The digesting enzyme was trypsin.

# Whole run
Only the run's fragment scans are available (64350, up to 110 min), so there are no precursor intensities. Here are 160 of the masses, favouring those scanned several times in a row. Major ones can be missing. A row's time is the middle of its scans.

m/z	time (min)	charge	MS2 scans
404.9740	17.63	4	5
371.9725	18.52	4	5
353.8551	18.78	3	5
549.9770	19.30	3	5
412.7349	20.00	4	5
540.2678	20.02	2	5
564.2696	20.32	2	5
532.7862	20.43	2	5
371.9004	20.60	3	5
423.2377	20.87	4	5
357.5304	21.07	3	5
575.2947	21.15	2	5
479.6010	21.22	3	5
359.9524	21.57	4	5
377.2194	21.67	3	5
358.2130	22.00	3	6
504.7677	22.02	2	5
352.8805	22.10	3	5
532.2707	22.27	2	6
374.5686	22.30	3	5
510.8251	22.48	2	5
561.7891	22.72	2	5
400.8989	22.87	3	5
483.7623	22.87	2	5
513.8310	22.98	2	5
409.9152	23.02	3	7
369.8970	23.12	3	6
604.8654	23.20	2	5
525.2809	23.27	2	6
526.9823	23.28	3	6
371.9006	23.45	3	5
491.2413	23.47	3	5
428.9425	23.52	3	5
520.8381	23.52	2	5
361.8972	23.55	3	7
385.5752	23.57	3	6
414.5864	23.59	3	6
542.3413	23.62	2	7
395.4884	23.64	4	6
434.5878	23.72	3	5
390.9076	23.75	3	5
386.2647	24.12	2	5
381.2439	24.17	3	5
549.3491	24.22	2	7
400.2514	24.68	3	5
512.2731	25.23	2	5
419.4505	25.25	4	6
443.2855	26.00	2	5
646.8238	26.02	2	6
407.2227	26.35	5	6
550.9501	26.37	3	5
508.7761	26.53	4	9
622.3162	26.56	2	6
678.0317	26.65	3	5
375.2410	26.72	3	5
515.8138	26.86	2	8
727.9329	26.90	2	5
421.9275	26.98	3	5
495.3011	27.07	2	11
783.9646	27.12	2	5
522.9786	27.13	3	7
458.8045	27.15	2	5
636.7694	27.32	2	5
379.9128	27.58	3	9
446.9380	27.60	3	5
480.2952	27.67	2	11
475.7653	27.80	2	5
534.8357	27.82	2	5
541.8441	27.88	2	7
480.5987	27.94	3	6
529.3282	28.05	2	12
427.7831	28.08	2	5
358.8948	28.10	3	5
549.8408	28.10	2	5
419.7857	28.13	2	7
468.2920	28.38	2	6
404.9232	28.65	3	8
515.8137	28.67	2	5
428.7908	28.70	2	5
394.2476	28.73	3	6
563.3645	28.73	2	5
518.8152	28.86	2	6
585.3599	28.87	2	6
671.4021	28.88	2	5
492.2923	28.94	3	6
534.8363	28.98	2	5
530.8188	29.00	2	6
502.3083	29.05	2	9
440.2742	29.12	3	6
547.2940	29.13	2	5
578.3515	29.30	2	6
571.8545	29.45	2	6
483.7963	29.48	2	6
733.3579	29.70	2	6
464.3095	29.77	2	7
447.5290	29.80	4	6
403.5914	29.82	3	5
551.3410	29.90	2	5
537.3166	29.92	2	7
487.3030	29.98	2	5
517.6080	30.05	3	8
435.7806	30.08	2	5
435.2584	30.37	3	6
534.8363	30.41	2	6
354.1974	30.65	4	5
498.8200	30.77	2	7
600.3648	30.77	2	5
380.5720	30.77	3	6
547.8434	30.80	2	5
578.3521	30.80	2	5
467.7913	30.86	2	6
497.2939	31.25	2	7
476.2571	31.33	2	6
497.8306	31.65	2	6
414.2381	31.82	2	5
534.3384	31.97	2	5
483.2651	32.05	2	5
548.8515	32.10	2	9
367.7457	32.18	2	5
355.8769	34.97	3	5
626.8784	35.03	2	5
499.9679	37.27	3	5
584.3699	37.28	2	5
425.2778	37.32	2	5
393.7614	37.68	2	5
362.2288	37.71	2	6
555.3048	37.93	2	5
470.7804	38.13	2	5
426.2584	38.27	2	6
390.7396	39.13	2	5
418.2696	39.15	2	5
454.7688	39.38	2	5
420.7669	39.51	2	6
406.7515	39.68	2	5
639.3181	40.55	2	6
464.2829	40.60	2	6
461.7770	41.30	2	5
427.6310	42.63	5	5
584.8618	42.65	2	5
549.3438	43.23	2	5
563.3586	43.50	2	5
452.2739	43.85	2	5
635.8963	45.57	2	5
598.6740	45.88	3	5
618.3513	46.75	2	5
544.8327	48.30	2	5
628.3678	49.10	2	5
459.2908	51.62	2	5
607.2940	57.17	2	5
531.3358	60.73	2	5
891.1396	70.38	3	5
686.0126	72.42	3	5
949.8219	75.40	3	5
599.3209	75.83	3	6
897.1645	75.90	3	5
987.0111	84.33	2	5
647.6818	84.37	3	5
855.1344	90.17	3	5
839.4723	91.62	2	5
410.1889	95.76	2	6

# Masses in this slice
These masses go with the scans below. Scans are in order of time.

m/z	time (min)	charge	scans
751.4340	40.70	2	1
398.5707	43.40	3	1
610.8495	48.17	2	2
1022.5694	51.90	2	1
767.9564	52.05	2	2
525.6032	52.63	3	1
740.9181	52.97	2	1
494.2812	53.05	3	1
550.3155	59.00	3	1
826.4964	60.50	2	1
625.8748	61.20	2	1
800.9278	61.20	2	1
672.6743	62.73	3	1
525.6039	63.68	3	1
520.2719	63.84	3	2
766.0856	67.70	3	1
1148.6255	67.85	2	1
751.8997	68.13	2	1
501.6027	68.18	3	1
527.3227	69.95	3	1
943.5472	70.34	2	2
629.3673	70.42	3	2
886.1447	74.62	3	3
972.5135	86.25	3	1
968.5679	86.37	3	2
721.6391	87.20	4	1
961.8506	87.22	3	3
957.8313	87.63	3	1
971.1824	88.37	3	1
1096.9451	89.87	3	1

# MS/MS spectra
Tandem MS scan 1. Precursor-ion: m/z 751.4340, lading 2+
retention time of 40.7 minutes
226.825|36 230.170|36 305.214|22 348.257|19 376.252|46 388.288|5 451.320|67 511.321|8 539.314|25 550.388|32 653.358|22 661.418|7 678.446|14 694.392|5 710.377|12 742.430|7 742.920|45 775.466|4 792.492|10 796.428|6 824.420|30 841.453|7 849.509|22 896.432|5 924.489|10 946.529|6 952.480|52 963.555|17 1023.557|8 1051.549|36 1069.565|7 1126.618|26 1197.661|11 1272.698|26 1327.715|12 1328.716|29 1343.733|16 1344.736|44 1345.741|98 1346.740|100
Rank 1: [+304.2071]-AYNGNQVK[+304.2071] (confidence 99%)
Marked peaks: y1 +K[+304.2071] at 451.320, y2 +V at 550.388, y3 +Q at 678.446, y4 +N at 792.492, y5 +G at 849.509, y6 +N at 963.555, y7 +Y at 1126.618, b1 +[+304.2071]-A at 376.252, b2 +Y at 539.314, b3 +N at 653.358, b4 +G at 710.377, b5 +N at 824.420, b6 +Q at 952.480, b7 +V at 1051.549, y3-17 at 661.418, y4-17 at 775.466, y6-17 at 946.529, a1 at 348.257, a2 at 511.321, a5 at 796.428, a6 at 924.489, a7 at 1023.557, prec-18^2+ at 742.430, prec-17^2+ at 742.920, whole tag at 305.214

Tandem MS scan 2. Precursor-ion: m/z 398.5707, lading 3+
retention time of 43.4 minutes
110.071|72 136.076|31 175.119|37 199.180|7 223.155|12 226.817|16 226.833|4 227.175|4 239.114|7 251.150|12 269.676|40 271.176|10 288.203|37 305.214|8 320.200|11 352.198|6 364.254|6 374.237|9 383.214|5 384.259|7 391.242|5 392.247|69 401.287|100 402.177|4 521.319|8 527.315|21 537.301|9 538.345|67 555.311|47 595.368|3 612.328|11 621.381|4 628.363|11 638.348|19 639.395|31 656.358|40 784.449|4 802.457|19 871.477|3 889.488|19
Rank 1: [+304.2071]-SYTHIIR (confidence 99%)
Marked peaks: y1 +R at 175.119, y2 +I at 288.203, y3 +I at 401.287, y4 +H at 538.345, y4^2+ at 269.676, y5 +T at 639.395, y5^2+ at 320.200, y6 +Y at 802.457, b1 +[+304.2071]-S at 392.247, b2 +Y at 555.311, b3 +T at 656.358, y2-17 at 271.176, y3-17 at 384.259, y4-17 at 521.319, y5-18 at 621.381, y6-18 at 784.449, b2-18 at 537.301, b3-18 at 638.348, a1 at 364.254, a2 at 527.315, a3 at 628.363, int(II-28) at 199.180, int(HI-28) at 223.155, int(II) at 227.175, int(TH) at 239.114, int(HI) at 251.150, int(THI) at 352.198, int(YTH) at 402.177, imm. H at 110.071, imm. Y at 136.076, whole tag at 305.214

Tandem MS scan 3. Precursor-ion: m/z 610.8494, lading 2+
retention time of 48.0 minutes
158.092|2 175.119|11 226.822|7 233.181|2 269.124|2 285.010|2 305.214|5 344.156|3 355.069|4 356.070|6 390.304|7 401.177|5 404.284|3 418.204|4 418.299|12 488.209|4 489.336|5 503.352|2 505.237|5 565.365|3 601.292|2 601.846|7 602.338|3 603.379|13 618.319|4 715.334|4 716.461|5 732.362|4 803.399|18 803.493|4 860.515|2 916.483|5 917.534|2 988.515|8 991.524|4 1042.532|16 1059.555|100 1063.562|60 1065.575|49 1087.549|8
Rank 1: [+304.2071]-IANLSGGER (confidence 99%)
Marked peaks: y1 +R at 175.119, y4 +GGE at 418.204, y5 +S at 505.237, y6 +L at 618.319, y7 +N at 732.362, y8 +A at 803.399, b1 +[+304.2071]-I at 418.299, b2 +A at 489.336, b3 +N at 603.379, b4 +L at 716.461, b5 +S at 803.493, b6 +G at 860.515, b7 +G at 917.534, y1-17 at 158.092, y3-17 at 344.156, y4-17 at 401.177, y5-17 at 488.209, y6-17 at 601.292, y7-17 at 715.334, a1 at 390.304, prec-18^2+ at 601.846, prec-17^2+ at 602.338, whole tag at 305.214

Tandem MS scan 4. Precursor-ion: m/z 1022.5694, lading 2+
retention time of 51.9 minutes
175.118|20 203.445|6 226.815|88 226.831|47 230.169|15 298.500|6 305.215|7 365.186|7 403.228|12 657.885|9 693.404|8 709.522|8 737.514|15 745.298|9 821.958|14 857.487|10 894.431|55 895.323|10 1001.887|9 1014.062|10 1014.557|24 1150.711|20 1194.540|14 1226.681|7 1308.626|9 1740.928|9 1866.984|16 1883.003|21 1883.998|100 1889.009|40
Rank 1: [+304.2071]-K[+304.2071]LNADYAQEVER (confidence 90%)
Marked peaks: y1 +R at 175.118, y3 +VE at 403.228, y7 at 894.431, y10 +NAD at 1194.540, b1 +[+304.2071]-K[+304.2071] at 737.514, b5 at 1150.711, a1 at 709.522, prec-17^2+ at 1014.062, whole tag at 305.215, prec-17^2+ iso1 at 1014.557

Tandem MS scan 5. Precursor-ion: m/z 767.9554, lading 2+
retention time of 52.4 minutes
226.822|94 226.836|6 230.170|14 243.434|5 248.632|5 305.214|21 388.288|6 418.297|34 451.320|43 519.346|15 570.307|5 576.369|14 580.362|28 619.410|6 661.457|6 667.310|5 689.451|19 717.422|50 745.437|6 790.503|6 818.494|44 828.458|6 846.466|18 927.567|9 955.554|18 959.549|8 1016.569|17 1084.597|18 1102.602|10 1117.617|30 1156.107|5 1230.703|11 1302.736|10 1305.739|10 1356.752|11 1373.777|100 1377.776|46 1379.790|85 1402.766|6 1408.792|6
Rank 1: [+304.2071]-LTGLEHEK[+304.2071] (confidence 99%)
Marked peaks: y1 +K[+304.2071] at 451.320, y2 +E at 580.362, y3 +H at 717.422, y4 +E at 846.466, y5 +L at 959.549, y6 +G at 1016.569, y7 +T at 1117.617, b1 +[+304.2071]-L at 418.297, b2 +T at 519.346, b3 +G at 576.369, b4 +L at 689.451, b5 +E at 818.494, b6 +H at 955.554, b7 +E at 1084.597, y4-18 at 828.458, a4 at 661.457, a5 at 790.503, whole tag at 305.214

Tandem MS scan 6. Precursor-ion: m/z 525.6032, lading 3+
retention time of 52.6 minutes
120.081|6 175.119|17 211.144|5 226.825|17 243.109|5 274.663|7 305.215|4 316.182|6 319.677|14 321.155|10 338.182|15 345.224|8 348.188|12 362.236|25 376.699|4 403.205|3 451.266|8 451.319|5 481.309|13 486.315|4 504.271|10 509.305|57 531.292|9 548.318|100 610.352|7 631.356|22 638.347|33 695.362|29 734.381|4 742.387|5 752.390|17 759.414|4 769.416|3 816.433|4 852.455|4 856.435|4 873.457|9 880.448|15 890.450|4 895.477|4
Rank 1: [+304.2071]-GFEGGQM[+15.9949]PLYR (confidence 99%)
Marked peaks: y1 +R at 175.119, y2 +Y at 338.182, y3 +L at 451.266, y4 +P at 548.318, y4^2+ at 274.663, b1 +[+304.2071]-G at 362.236, b2 +F at 509.305, b3 +E at 638.347, b4 +G at 695.362, b5 +G at 752.390, b6 +Q at 880.448, y2-17 at 321.155, y4-17 at 531.292, y5-64 at 631.356, y6-64 at 759.414, y7-64 at 816.433, y8-64 at 873.457, b5-18 at 734.381, a2 at 481.309, a3 at 610.352, a6 at 852.455, prec-64^3+ at 504.271, int(PL) at 211.144, int(GGQ) at 243.109, imm. F at 120.081, whole tag at 305.215

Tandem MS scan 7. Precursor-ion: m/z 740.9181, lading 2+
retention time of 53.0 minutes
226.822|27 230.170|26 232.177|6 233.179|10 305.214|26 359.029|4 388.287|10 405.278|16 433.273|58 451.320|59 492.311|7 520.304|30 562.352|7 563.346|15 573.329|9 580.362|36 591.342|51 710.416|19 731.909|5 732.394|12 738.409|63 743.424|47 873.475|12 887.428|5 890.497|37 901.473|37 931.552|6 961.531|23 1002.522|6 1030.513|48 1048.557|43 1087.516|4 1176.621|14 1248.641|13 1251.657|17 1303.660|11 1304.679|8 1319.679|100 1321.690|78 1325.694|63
Rank 1: [+304.2071]-QSAFYEK[+304.2071] (confidence 99%)
Marked peaks: y1 +K[+304.2071] at 451.320, y2 +E at 580.362, y3 +Y at 743.424, y4 +F at 890.497, y5 +A at 961.531, y6 +S at 1048.557, b1 +[+304.2071]-Q at 433.273, b2 +S at 520.304, b3 +A at 591.342, b4 +F at 738.409, b5 +Y at 901.473, b6 +E at 1030.513, y2-18 at 562.352, y4-17 at 873.475, b3-18 at 573.329, a1 at 405.278, a2 at 492.311, a3 at 563.346, a4 at 710.416, a6 at 1002.522, prec-18^2+ at 731.909, whole tag at 305.214

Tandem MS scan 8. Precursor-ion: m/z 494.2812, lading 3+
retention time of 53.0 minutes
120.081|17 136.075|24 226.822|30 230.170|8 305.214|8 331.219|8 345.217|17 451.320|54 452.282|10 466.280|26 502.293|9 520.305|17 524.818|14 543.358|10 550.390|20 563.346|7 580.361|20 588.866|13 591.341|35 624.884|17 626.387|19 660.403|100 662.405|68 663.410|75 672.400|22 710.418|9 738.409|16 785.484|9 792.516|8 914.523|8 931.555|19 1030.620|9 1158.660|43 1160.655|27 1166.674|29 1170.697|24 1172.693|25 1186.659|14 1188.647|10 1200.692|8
Same neutral mass as scan 7, at another charge and at about the same time. Shared peaks include that scan's b2, b3, b4, y1 and y2.
Rank 1: [+304.2071]-QSAFYEK[+304.2071] (confidence 99%)
Marked peaks: y1 +K[+304.2071] at 451.320, y2 +E at 580.361, b2 +[+304.2071]-QS at 520.305, b3 +A at 591.341, b4 +F at 738.409, b2-18 at 502.293, a3 at 563.346, a4 at 710.418, imm. F at 120.081, imm. Y at 136.075, whole tag at 305.214

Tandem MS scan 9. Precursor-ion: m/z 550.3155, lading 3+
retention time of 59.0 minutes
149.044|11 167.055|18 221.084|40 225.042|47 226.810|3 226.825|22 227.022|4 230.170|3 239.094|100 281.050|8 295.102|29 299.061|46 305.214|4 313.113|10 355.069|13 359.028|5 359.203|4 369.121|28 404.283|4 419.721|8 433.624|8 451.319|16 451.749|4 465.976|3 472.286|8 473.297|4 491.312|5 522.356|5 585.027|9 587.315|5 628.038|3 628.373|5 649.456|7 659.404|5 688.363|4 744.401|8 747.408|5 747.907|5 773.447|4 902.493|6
Rank 1: [+304.2071]-RDFDAAFAK[+304.2071] (confidence 90%)
Marked peaks: y1 +K[+304.2071] at 451.319, y2 +A at 522.356, b4^2+ at 419.721, whole tag at 305.214

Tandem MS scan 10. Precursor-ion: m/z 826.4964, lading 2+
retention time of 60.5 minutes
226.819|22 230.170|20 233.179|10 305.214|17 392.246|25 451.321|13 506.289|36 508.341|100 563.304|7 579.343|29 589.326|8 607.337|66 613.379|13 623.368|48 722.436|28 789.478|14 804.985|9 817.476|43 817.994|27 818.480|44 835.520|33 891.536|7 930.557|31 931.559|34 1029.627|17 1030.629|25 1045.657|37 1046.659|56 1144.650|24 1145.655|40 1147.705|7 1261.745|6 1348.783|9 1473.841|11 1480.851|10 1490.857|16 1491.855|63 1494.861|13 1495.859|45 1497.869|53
Rank 1: [+304.2071]-SNTPILVDGK[+304.2071] (confidence 50%) / [+304.2071]-SNTPIIVDGK[+304.2071] (confidence 50%)
Leucine and isoleucine cannot be told apart here.
Marked peaks (best match): y1 +K[+304.2071] at 451.321, y2 +G at 508.341, y3 +D at 623.368, y4 +V at 722.436, y5 +L at 835.520, y7 +PI at 1045.657, b1 +[+304.2071]-S at 392.246, b2 +N at 506.289, b3 +T at 607.337, b5 +PI at 817.476, b6 +L at 930.557, b7 +V at 1029.627, b8 +D at 1144.650, b3-18 at 589.326, a3 at 579.343, a5 at 789.478, whole tag at 305.214, b5 iso1 at 818.480, b6 iso1 at 931.559

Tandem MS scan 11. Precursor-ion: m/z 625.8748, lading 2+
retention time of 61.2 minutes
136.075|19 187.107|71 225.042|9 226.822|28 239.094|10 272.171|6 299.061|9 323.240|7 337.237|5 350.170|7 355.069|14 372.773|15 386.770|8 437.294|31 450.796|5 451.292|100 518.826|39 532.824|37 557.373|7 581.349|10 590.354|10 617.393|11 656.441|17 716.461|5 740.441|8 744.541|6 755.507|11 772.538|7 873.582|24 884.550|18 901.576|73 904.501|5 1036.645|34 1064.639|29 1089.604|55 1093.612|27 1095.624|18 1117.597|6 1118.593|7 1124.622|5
Rank 1: [+304.2071]-RLVVEYPA (confidence 95%)
Marked peaks: y2 +PA at 187.107, y3 +Y at 350.170, b4 at 772.538, b4^2+ at 386.770, b5 +E at 901.576, b5^2+ at 451.292, b6 +Y at 1064.639, b6^2+ at 532.824, b7^2+ +P at 581.349, b2-17 at 557.373, b3-17 at 656.441, b4-17 at 755.507, b5-17 at 884.550, a4 at 744.541, a5 at 873.582, a6 at 1036.645, imm. Y at 136.075

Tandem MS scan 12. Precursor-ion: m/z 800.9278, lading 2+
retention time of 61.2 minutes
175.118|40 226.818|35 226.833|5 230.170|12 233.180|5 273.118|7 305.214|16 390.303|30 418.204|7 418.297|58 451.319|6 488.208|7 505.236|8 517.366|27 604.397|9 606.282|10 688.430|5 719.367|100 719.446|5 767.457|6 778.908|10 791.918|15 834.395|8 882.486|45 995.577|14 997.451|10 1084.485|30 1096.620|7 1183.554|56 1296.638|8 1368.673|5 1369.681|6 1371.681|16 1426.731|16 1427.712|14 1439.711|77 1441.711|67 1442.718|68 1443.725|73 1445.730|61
Rank 1: [+304.2071]-IVSYDLTSQDR (confidence 99%)
Marked peaks: y1 +R at 175.118, y3 +QD at 418.204, y4 +S at 505.236, y5 +T at 606.282, y6 +L at 719.367, y7 +D at 834.395, y8 +Y at 997.451, y9 +S at 1084.485, y10 +V at 1183.554, b1 +[+304.2071]-I at 418.297, b2 +V at 517.366, b3 +S at 604.397, b4 +Y at 767.457, b5 +D at 882.486, b6 +L at 995.577, b7 +T at 1096.620, b10 +SQD at 1426.731, y2-17 at 273.118, y4-17 at 488.208, a1 at 390.303, prec-18^2+ at 791.918, whole tag at 305.214

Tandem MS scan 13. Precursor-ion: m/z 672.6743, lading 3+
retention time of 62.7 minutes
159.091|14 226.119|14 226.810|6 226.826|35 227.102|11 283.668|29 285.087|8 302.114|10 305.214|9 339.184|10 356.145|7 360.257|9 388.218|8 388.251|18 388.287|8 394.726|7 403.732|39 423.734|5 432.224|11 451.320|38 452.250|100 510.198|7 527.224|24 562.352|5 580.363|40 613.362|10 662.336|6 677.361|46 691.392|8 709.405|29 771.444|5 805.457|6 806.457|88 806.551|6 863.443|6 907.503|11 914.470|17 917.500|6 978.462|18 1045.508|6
Rank 1: [+304.2071]-M[+15.9949]PQWDMTPEEK[+304.2071] (confidence 99%)
Marked peaks: y1 +K[+304.2071] at 451.320, y2 +E at 580.363, y3 +E at 709.405, y4 +P at 806.457, y4^2+ at 403.732, y5 +T at 907.503, b1 +[+304.2071]-M[+15.9949] at 452.250, b3 +PQ at 677.361, b4 +W at 863.443, b5 +D at 978.462, y2-18 at 562.352, y3-18 at 691.392, y4-18^2+ at 394.726, b3-64 at 613.362, b5-64 at 914.470, b6-64 at 1045.508, int(PQ) at 226.119, int(PE) at 227.102, int(WD) at 302.114, int(PEE) at 356.145, int(PQWD) at 527.224, imm. W at 159.091, whole tag at 305.214

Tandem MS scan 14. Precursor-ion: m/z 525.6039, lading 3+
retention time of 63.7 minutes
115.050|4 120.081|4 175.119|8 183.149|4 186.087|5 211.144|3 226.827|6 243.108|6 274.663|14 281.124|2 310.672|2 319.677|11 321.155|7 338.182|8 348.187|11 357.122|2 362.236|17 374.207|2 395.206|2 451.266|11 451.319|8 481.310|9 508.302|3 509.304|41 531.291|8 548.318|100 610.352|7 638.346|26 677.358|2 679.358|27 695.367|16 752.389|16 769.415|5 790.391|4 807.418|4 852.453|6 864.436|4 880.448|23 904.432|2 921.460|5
Same precursor as scan 6, but 11 min later. The peaks in common include that scan's b4, b5, b6, y1, y2, y3, y4 and y4^2+.
Rank 1: [+304.2071]-GFEGGQM[+15.9949]PLYR (confidence 99%)
Marked peaks: y1 +R at 175.119, y2 +Y at 338.182, y3 +L at 451.266, y4 +P at 548.318, y4^2+ at 274.663, b1 +[+304.2071]-G at 362.236, b2 +F at 509.304, b3 +E at 638.346, b4 +G at 695.367, b5 +G at 752.389, b6 +Q at 880.448, y2-17 at 321.155, y4-17 at 531.291, b4-18 at 677.358, a2 at 481.310, a3 at 610.352, a6 at 852.453, int(GG) at 115.050, int(PL-28) at 183.149, int(GQ) at 186.087, int(PL) at 211.144, int(GGQ) at 243.108, int(PLY) at 374.207, imm. F at 120.081

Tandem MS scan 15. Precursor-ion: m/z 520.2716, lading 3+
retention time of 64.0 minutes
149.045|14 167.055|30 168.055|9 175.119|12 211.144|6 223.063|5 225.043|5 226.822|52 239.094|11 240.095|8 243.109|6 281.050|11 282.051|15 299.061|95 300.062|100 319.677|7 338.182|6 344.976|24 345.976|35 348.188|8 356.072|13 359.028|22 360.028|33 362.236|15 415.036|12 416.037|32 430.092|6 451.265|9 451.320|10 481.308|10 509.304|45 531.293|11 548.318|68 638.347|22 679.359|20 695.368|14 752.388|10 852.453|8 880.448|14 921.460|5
Against scan 6, this peptide measures about 15.99 Da lighter. Recurring here: that scan's b3, b4, b5, b6, y1, y2, y3 and y4.
Rank 1: [+304.2071]-GFEGGQMPLYR (confidence 99%)
Marked peaks: y1 +R at 175.119, y2 +Y at 338.182, y3 +L at 451.265, y4 +P at 548.318, y5 +M at 679.359, y8 +GGQ at 921.460, b1 +[+304.2071]-G at 362.236, b2 +F at 509.304, b3 +E at 638.347, b4 +G at 695.368, b5 +G at 752.388, b6 +Q at 880.448, y4-17 at 531.293, a2 at 481.308, a6 at 852.453, int(GGQ) at 243.109

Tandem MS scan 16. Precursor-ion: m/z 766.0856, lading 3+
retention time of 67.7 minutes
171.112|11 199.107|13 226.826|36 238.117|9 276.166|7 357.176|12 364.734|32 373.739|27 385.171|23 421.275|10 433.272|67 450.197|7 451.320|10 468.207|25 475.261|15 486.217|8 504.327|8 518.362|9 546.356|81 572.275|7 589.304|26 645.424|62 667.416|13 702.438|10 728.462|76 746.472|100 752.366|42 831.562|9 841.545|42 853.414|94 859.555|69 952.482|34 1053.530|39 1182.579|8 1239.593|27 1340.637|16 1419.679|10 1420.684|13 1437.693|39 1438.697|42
Rank 1: [+304.2071]-QIVTLPTGETVTYNAQTR (confidence 99%)
Marked peaks: y2 +TR at 276.166, y4 +AQ at 475.261, y5 +N at 589.304, y6 +Y at 752.366, y7 +T at 853.414, y8 +V at 952.482, y9 +T at 1053.530, y10 +E at 1182.579, y11 +G at 1239.593, y12 +T at 1340.637, y13 +P at 1437.693, b1 +[+304.2071]-Q at 433.272, b2 +I at 546.356, b3 +V at 645.424, b4 +T at 746.472, b5 +L at 859.555, y5-17 at 572.275, y13-18 at 1419.679, b4-18 at 728.462, b5-18 at 841.545, a2 at 518.362, a5 at 831.562, int(PT-28) at 171.112, int(PT) at 199.107, int(PTGE) at 385.171, int(TYNA) at 450.197, int(PTGET) at 486.217, y13-18 iso1 at 1420.684, y13 iso1 at 1438.697

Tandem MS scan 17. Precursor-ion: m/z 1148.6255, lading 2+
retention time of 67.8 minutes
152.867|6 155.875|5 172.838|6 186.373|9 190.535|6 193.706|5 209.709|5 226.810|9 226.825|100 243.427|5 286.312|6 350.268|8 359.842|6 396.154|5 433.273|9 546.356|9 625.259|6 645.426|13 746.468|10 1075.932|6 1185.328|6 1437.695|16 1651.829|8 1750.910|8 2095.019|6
The same neutral mass as scan 16, in a different charge state and at about the same time. Recurring here: scan 16's b1, b2, b3, b4 and y13.
Rank 1: [+304.2071]-QIVTLPTGETVTYNAQTR (confidence 90%)
Marked peaks: y13 at 1437.695, y15 +TL at 1651.829, y16 +V at 1750.910, b1 +[+304.2071]-Q at 433.273, b2 +I at 546.356, b3 +V at 645.426, b4 +T at 746.468

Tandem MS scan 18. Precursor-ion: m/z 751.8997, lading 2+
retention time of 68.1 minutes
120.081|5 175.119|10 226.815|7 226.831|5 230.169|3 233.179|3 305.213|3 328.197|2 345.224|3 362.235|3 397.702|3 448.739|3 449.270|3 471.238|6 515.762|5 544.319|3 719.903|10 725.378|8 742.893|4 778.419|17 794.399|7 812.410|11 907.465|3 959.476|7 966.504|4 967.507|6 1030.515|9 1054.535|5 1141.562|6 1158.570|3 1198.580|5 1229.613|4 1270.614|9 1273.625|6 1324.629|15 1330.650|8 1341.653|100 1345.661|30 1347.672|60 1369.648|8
Rank 1: [+304.2071]-GSFESFAQAVR (confidence 99%)
Marked peaks: y1 +R at 175.119, y3 +AV at 345.224, y5 +AQ at 544.319, y7 +SF at 778.419, y8 +E at 907.465, y9 +F at 1054.535, y10 +S at 1141.562, b1 +[+304.2071]-G at 362.235, b2 +S at 449.270, b4 +FE at 725.378, b5 +S at 812.410, b6 +F at 959.476, b7 +A at 1030.515, b8 +Q at 1158.570, b9 +A at 1229.613, y3-17 at 328.197, b5-18 at 794.399, prec-18^2+ at 742.893, imm. F at 120.081, whole tag at 305.213

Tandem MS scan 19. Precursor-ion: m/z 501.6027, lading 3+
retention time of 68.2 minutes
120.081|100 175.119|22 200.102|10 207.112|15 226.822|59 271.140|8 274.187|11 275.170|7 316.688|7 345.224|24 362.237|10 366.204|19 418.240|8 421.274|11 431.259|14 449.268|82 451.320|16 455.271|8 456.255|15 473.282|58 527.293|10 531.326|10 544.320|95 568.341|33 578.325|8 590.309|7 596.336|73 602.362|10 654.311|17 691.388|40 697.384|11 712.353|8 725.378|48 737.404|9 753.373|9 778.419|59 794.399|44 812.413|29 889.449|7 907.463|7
The same neutral mass as scan 18, in a different charge state and at about the same time. The peaks in common include that scan's b2, b4, b5, y1, y3, y5, y7 and y8.
Rank 1: [+304.2071]-GSFESFAQAVR (confidence 99%)
Marked peaks: y1 +R at 175.119, y2 +V at 274.187, y3 +A at 345.224, y4 +Q at 473.282, y5 +A at 544.320, y6 +F at 691.388, y7 +S at 778.419, y8 +E at 907.463, b1 +[+304.2071]-G at 362.237, b2 +S at 449.268, b3 +F at 596.336, b4 +E at 725.378, b5 +S at 812.413, y4-18 at 455.271, y4-17 at 456.255, y5-17 at 527.293, y8-18 at 889.449, b2-18 at 431.259, b3-18 at 578.325, b5-18 at 794.399, a2 at 421.274, a3 at 568.341, a4 at 697.384, int(AQ) at 200.102, int(AQA) at 271.140, imm. F at 120.081

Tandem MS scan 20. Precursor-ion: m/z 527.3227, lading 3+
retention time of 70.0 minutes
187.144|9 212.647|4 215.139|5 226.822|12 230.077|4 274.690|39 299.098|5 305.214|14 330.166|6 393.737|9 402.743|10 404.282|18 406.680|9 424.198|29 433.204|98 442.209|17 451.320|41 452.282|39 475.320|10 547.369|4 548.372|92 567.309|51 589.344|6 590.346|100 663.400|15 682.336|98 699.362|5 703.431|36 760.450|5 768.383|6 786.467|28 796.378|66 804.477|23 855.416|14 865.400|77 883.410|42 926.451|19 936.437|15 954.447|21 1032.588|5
Rank 1: [+304.2071]-VADITLDPK[+304.2071] (confidence 99%)
Marked peaks: y1 +K[+304.2071] at 451.320, y2 +P at 548.372, y2^2+ at 274.690, y3 +D at 663.400, b1 +[+304.2071]-V at 404.282, b2 +A at 475.320, b3 +D at 590.346, b4 +I at 703.431, b5 +T at 804.477, b7 +LD at 1032.588, b5-18 at 786.467, int(DIT) at 330.166, whole tag at 305.214

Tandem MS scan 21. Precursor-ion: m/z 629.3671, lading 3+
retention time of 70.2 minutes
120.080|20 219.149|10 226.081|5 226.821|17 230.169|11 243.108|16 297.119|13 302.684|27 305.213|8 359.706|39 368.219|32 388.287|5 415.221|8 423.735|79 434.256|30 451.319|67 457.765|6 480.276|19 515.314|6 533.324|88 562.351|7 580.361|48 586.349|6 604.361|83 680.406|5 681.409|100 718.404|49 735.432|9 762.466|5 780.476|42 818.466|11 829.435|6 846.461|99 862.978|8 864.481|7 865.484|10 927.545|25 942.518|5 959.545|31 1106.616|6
Rank 1: [+304.2071]-EVANQLFVTEK[+304.2071] (confidence 99%)
Marked peaks: y1 +K[+304.2071] at 451.319, y2 +E at 580.361, y3 +T at 681.409, y4 +V at 780.476, y5 +F at 927.545, b1 +[+304.2071]-E at 434.256, b2 +V at 533.324, b3 +A at 604.361, b4 +N at 718.404, b5 +Q at 846.461, b6 +L at 959.545, b7 +F at 1106.616, y2-18 at 562.351, y4-18 at 762.466, b2-18 at 515.314, b3-18 at 586.349, b5-17 at 829.435, b6-17 at 942.518, a5 at 818.466, int(NQ) at 243.108, imm. F at 120.080, whole tag at 305.213

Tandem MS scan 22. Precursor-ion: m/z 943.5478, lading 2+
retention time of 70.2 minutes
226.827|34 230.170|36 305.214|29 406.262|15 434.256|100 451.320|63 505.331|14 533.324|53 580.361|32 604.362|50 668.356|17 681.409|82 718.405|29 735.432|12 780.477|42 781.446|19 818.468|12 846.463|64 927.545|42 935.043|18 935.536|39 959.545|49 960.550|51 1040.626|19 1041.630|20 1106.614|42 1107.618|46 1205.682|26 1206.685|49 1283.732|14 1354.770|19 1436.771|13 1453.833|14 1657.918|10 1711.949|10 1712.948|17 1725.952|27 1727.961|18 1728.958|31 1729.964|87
The same neutral mass as scan 21, at another charge and at about the same time. Recurring here: scan 21's b5, b6, b7, y1, y2, y3, y4 and y5.
Rank 1: [+304.2071]-EVANQLFVTEK[+304.2071] (confidence 99%)
Marked peaks: y1 +K[+304.2071] at 451.320, y2 +E at 580.361, y3 +T at 681.409, y4 +V at 780.477, y5 +F at 927.545, y6 +L at 1040.626, b1 +[+304.2071]-E at 434.256, b2 +V at 533.324, b3 +A at 604.362, b4 +N at 718.405, b5 +Q at 846.463, b6 +L at 959.545, b7 +F at 1106.614, b8 +V at 1205.682, a1 at 406.262, a2 at 505.331, a5 at 818.468, whole tag at 305.214, b6 iso1 at 960.550, y6 iso1 at 1041.630, b7 iso1 at 1107.618

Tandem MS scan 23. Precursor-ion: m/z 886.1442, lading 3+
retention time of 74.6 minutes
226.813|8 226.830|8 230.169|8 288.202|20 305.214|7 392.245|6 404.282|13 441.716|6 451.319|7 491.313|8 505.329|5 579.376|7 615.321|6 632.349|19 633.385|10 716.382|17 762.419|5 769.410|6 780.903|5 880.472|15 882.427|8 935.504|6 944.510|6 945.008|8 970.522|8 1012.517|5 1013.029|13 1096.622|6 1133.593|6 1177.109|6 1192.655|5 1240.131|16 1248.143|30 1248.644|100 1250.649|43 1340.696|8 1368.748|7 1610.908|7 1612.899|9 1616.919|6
Rank 1: [+304.2071]-SIQPAMLRDDEILTHPVFNR (confidence 90%)
Marked peaks: y5 at 632.349, y6 +H at 769.410, y9 +ILT at 1096.622, y11 +DE at 1340.696, y17^2+ at 1012.517, b1 +[+304.2071]-S at 392.245, b2 +I at 505.329, b3 +Q at 633.385, b10^2+ at 716.382, b11^2+ +E at 780.903, b14^2+ +ILT at 944.510, b15^2+ +H at 1013.029, y5-17 at 615.321, b14-18^2+ at 935.504, prec-17^3+ at 880.472, whole tag at 305.214, b14^2+ iso1 at 945.008

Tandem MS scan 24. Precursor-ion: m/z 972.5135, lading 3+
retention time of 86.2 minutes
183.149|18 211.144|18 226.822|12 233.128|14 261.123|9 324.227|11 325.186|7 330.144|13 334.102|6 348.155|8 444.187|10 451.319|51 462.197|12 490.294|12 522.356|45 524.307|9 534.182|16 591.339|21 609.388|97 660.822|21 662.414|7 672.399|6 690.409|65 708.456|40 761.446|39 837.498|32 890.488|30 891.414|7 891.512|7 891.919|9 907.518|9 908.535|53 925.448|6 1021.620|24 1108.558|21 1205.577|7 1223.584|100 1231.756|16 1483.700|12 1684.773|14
Rank 1: [+304.2071]-GQTVAEW[+31.9898]DPYSNPIIAEVSAK[+304.2071] (confidence 90%)
Marked peaks: y1 +K[+304.2071] at 451.319, y2 +A at 522.356, y3 +S at 609.388, y4 +V at 708.456, y5 +E at 837.498, y6 +A at 908.535, y7 +I at 1021.620, y9 +PI at 1231.756, b2 +[+304.2071]-GQ at 490.294, b3 +T at 591.339, b4 +V at 690.409, b5 +A at 761.446, b6 +E at 890.488, b7 +W[+31.9898] at 1108.558, b8 +D at 1223.584, b10 +PY at 1483.700, b12 +SN at 1684.773, y6-17 at 891.512, b4-18 at 672.399, b8-18 at 1205.577, a4 at 662.414, int(PI-28) at 183.149, int(PI) at 211.144, int(PY-28) at 233.128, int(PY) at 261.123, int(PII) at 324.227, int(NPI) at 325.186, int(PYS-18) at 330.144, int(W[+31.9898]D) at 334.102, int(PYS) at 348.155, int(PYSN) at 462.197, int(PIIAE) at 524.307, int(AEW[+31.9898]D) at 534.182

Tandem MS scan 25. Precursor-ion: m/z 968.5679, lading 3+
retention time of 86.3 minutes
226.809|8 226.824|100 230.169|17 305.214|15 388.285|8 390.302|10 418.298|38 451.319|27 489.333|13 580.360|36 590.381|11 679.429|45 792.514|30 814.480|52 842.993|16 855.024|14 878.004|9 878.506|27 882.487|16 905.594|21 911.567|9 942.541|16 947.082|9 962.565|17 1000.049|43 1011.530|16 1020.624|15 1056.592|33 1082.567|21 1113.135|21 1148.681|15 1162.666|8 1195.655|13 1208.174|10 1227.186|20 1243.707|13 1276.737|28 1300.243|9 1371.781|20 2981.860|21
Rank 1: [+304.2071]-IATYEEALK[+304.2071]GAQDIIVEK[+304.2071] (confidence 99%)
Marked peaks: y1 +K[+304.2071] at 451.319, y2 +E at 580.360, y3 +V at 679.429, y4 +I at 792.514, y5 +I at 905.594, y6 +D at 1020.624, y7 +Q at 1148.681, y9 +GA at 1276.737, y10^2+ +K[+304.2071] at 855.024, y11^2+ +L at 911.567, y12^2+ +A at 947.082, y16^2+ at 1208.174, y17^2+ +A at 1243.707, b1 +[+304.2071]-I at 418.298, b2 +A at 489.333, b3 +T at 590.381, b5 +YE at 882.487, b6 +E at 1011.530, b7 +A at 1082.567, b8 +L at 1195.655, b9^2+ +K[+304.2071] at 814.480, b10^2+ +G at 842.993, b11^2+ +A at 878.506, b12^2+ +Q at 942.541, b13^2+ +D at 1000.049, b14^2+ +I at 1056.592, b15^2+ +I at 1113.135, b16^2+ +V at 1162.666, b17^2+ +E at 1227.186, a1 at 390.302, prec-18^3+ at 962.565, whole tag at 305.214

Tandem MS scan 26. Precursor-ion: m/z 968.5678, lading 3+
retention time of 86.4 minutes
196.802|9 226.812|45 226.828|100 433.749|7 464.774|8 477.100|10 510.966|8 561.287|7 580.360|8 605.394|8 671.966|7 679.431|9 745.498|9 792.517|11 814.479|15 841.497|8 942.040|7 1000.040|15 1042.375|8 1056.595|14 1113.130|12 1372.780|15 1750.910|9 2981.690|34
Same precursor as scan 25 and at about the same time. Shared peaks include scan 25's b9^2+, b13^2+, b14^2+, b15^2+, y2, y3 and y4.
Rank 1: [+304.2071]-IATYEEALK[+304.2071]GAQDIIVEK[+304.2071] (confidence 90%)
Marked peaks: y2 +EK[+304.2071] at 580.360, y3 +V at 679.431, y4 +I at 792.517, b9^2+ at 814.479, b13^2+ at 1000.040, b14^2+ +I at 1056.595, b15^2+ +I at 1113.130

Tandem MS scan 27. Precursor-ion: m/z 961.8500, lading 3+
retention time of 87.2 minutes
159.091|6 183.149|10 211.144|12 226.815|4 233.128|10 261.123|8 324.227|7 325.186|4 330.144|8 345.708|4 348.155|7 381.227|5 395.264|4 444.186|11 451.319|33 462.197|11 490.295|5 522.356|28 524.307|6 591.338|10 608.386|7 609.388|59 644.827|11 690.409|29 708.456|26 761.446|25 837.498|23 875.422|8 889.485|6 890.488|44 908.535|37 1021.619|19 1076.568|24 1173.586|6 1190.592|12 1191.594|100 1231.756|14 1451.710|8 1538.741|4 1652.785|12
Relative to scan 24, this peptide measures about 31.99 Da lighter. Shared peaks include that scan's y1, y2, y3, y4, y5, y6, y7 and y9. Moved by the same mass: that scan's b7 to 1076.568, b8 to 1191.594, b10 to 1451.710, b12 to 1652.785.
Rank 1: [+304.2071]-GQTVAEWDPYSNPIIAEVSAK[+304.2071] (confidence 99%)
Marked peaks: y1 +K[+304.2071] at 451.319, y2 +A at 522.356, y3 +S at 609.388, y4 +V at 708.456, y5 +E at 837.498, y6 +A at 908.535, y7 +I at 1021.619, y9 +PI at 1231.756, b2 +[+304.2071]-GQ at 490.295, b3 +T at 591.338, b4 +V at 690.409, b5 +A at 761.446, b6 +E at 890.488, b7 +W at 1076.568, b8 +D at 1191.594, b10 +PY at 1451.710, b11 +S at 1538.741, b12 +N at 1652.785, b8-18 at 1173.586, int(PI-28) at 183.149, int(PI) at 211.144, int(PY-28) at 233.128, int(PY) at 261.123, int(PII) at 324.227, int(NPI) at 325.186, int(PYS-18) at 330.144, int(PYS) at 348.155, int(PIIA) at 395.264, int(PYSN) at 462.197, int(PIIAE) at 524.307, imm. W at 159.091

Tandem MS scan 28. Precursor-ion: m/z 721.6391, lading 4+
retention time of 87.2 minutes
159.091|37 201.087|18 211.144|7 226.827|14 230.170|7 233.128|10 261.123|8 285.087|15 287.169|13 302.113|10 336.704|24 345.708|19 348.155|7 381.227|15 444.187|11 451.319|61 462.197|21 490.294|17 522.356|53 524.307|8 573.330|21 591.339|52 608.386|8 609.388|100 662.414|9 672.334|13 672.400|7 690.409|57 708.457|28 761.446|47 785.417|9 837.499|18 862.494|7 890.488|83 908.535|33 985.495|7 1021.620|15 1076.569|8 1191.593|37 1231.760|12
Same neutral mass as scan 27, at another charge and at about the same time. Shared peaks include that scan's y1, y2, y3, y4, y5, y6, y7 and y9.
Rank 1: [+304.2071]-GQTVAEWDPYSNPIIAEVSAK[+304.2071] (confidence 99%)
Marked peaks: y1 +K[+304.2071] at 451.319, y2 +A at 522.356, y3 +S at 609.388, y4 +V at 708.457, y5 +E at 837.499, y6 +A at 908.535, y7 +I at 1021.620, y9 +PI at 1231.760, b2 +[+304.2071]-GQ at 490.294, b3 +T at 591.339, b4 +V at 690.409, b5 +A at 761.446, b6 +E at 890.488, b7 +W at 1076.569, b8 +D at 1191.593, b3-18 at 573.330, b4-18 at 672.400, a4 at 662.414, a6 at 862.494, int(AE) at 201.087, int(PI) at 211.144, int(PY-28) at 233.128, int(PY) at 261.123, int(WD) at 302.113, int(PYS) at 348.155, int(PYSN) at 462.197, int(PIIAE) at 524.307, int(PYSNPI) at 672.334, imm. W at 159.091

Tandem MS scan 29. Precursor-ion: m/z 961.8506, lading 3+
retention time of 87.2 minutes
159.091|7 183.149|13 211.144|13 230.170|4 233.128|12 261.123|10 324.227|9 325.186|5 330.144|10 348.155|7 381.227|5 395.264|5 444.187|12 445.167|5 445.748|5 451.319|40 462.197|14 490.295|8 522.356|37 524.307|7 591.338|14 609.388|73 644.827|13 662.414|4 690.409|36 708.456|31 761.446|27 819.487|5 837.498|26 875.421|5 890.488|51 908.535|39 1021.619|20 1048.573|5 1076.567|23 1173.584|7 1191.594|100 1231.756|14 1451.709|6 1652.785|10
Same precursor as scan 27 and at about the same time. The peaks in common include scan 27's y1, y2, y3, y4, y5, y6, y7 and y9.
Rank 1: [+304.2071]-GQTVAEWDPYSNPIIAEVSAK[+304.2071] (confidence 99%)
Marked peaks: y1 +K[+304.2071] at 451.319, y2 +A at 522.356, y3 +S at 609.388, y4 +V at 708.456, y5 +E at 837.498, y6 +A at 908.535, y7 +I at 1021.619, y9 +PI at 1231.756, b2 +[+304.2071]-GQ at 490.295, b3 +T at 591.338, b4 +V at 690.409, b5 +A at 761.446, b6 +E at 890.488, b7 +W at 1076.567, b8 +D at 1191.594, b10 +PY at 1451.709, b12 +SN at 1652.785, y5-18 at 819.487, b8-18 at 1173.584, a4 at 662.414, a7 at 1048.573, int(PI-28) at 183.149, int(PI) at 211.144, int(PY-28) at 233.128, int(PY) at 261.123, int(PII) at 324.227, int(NPI) at 325.186, int(PYS-18) at 330.144, int(PYS) at 348.155, int(PIIA) at 395.264, int(PYSN) at 462.197, int(PIIAE) at 524.307, imm. W at 159.091

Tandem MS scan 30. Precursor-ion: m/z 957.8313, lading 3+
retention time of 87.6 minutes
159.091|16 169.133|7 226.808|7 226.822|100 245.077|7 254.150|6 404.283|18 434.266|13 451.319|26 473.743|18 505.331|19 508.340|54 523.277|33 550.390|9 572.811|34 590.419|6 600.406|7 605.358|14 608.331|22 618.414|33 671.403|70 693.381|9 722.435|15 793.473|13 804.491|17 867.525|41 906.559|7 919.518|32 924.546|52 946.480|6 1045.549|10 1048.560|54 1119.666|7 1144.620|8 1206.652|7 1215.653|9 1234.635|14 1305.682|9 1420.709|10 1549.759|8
Rank 1: [+304.2071]-VTIWDEWADENGNLGPVYGK[+304.2071] (confidence 99%)
Marked peaks: y1 +K[+304.2071] at 451.319, y2 +G at 508.340, y3 +Y at 671.403, y5 +PV at 867.525, y5^2+ at 434.266, y6 +G at 924.546, b1 +[+304.2071]-V at 404.283, b2 +T at 505.331, b3 +I at 618.414, b4 +W at 804.491, b5 +D at 919.518, b6 +E at 1048.560, b7 +W at 1234.635, b8 +A at 1305.682, b9 +D at 1420.709, b10 +E at 1549.759, b3-18 at 600.406, a3 at 590.419, a7 at 1206.652, int(DE) at 245.077, int(GPV) at 254.150, imm. W at 159.091

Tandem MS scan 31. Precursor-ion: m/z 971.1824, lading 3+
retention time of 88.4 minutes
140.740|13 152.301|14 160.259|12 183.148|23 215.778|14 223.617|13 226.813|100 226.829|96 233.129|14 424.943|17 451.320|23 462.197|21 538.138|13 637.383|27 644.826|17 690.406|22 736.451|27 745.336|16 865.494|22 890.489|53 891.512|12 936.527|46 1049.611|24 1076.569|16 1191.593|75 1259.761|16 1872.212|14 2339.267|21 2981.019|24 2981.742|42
Against scan 29, this peptide measures about 28.00 Da heavier. Recurring here: that scan's b4, b6, b7, b8 and y1. Shifted by that mass: scan 29's y3 to 637.383, y4 to 736.451, y5 to 865.494, y6 to 936.527, y7 to 1049.611.
Rank 1: [+304.2071]-GQTVAEWDPYSNPIIAEVS[+27.9949]AK[+304.2071] (confidence 90%)
Marked peaks: y1 +K[+304.2071] at 451.320, y3 +S[+27.9949]A at 637.383, y4 +V at 736.451, y5 +E at 865.494, y6 +A at 936.527, y7 +I at 1049.611, y9 +PI at 1259.761, b4 at 690.406, b6 +AE at 890.489, b7 +W at 1076.569, b8 +D at 1191.593, int(PYSN) at 462.197

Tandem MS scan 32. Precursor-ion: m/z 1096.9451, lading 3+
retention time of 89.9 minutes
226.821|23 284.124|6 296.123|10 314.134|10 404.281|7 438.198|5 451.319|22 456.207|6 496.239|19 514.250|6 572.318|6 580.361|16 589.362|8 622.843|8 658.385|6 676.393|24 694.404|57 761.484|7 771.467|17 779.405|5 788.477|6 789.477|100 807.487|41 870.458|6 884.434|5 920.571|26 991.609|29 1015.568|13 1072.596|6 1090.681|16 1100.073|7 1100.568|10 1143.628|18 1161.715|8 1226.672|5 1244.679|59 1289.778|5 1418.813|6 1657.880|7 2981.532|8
Rank 1: [+304.2071]-VNASLPEGATPDTVTLEQAVALINEK[+304.2071] (confidence 99%)
Marked peaks: y1 +K[+304.2071] at 451.319, y2 +E at 580.361, y3 +N at 694.404, y4 +I at 807.487, y5 +L at 920.571, y6 +A at 991.609, y7 +V at 1090.681, y8 +A at 1161.715, y9 +Q at 1289.778, y10 +E at 1418.813, b1 +[+304.2071]-V at 404.281, b3 +NA at 589.362, b4 +S at 676.393, b5 +L at 789.477, b7 +PE at 1015.568, b8 +G at 1072.596, b9 +A at 1143.628, b10 +T at 1244.679, b4-18 at 658.385, b5-18 at 771.467, b10-18 at 1226.672, a5 at 761.484, int(PEG) at 284.124, int(TPD-18) at 296.123, int(TPD) at 314.134, int(PEGAT) at 456.207, int(PDTVT) at 514.250

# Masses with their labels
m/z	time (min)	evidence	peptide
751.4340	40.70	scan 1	[+304.2071]-AYNGNQVK[+304.2071]
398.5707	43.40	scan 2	[+304.2071]-SYTHIIR
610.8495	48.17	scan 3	[+304.2071]-IANLSGGER
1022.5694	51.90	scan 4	[+304.2071]-K[+304.2071]LNADYAQEVER
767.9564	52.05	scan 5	[+304.2071]-LTGLEHEK[+304.2071]
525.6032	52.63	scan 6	[+304.2071]-GFEGGQM[+15.9949]PLYR
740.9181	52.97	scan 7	[+304.2071]-QSAFYEK[+304.2071]
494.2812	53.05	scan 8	[+304.2071]-QSAFYEK[+304.2071]
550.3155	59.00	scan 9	[+304.2071]-RDFDAAFAK[+304.2071]
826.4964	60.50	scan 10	[+304.2071]-SNTPILVDGK[+304.2071] (I or L uncertain)
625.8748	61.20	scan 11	[+304.2071]-RLVVEYPA
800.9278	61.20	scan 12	[+304.2071]-IVSYDLTSQDR
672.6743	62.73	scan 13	[+304.2071]-M[+15.9949]PQWDMTPEEK[+304.2071]
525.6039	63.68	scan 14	[+304.2071]-GFEGGQM[+15.9949]PLYR
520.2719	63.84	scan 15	[+304.2071]-GFEGGQMPLYR
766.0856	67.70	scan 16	[+304.2071]-QIVTLPTGETVTYNAQTR
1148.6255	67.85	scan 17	[+304.2071]-QIVTLPTGETVTYNAQTR
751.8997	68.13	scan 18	[+304.2071]-GSFESFAQAVR
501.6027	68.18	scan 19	[+304.2071]-GSFESFAQAVR
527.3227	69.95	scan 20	[+304.2071]-VADITLDPK[+304.2071]
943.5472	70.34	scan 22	[+304.2071]-EVANQLFVTEK[+304.2071]
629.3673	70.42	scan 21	[+304.2071]-EVANQLFVTEK[+304.2071]
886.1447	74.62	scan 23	[+304.2071]-SIQPAMLRDDEILTHPVFNR
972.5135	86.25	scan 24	[+304.2071]-GQTVAEW[+31.9898]DPYSNPIIAEVSAK[+304.2071]
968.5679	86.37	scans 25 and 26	[+304.2071]-IATYEEALK[+304.2071]GAQDIIVEK[+304.2071]
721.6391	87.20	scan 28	[+304.2071]-GQTVAEWDPYSNPIIAEVSAK[+304.2071]
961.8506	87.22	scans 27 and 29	[+304.2071]-GQTVAEWDPYSNPIIAEVSAK[+304.2071]
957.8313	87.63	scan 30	[+304.2071]-VTIWDEWADENGNLGPVYGK[+304.2071]
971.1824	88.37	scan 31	[+304.2071]-GQTVAEWDPYSNPIIAEVS[+27.9949]AK[+304.2071]
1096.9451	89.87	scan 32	[+304.2071]-VNASLPEGATPDTVTLEQAVALINEK[+304.2071]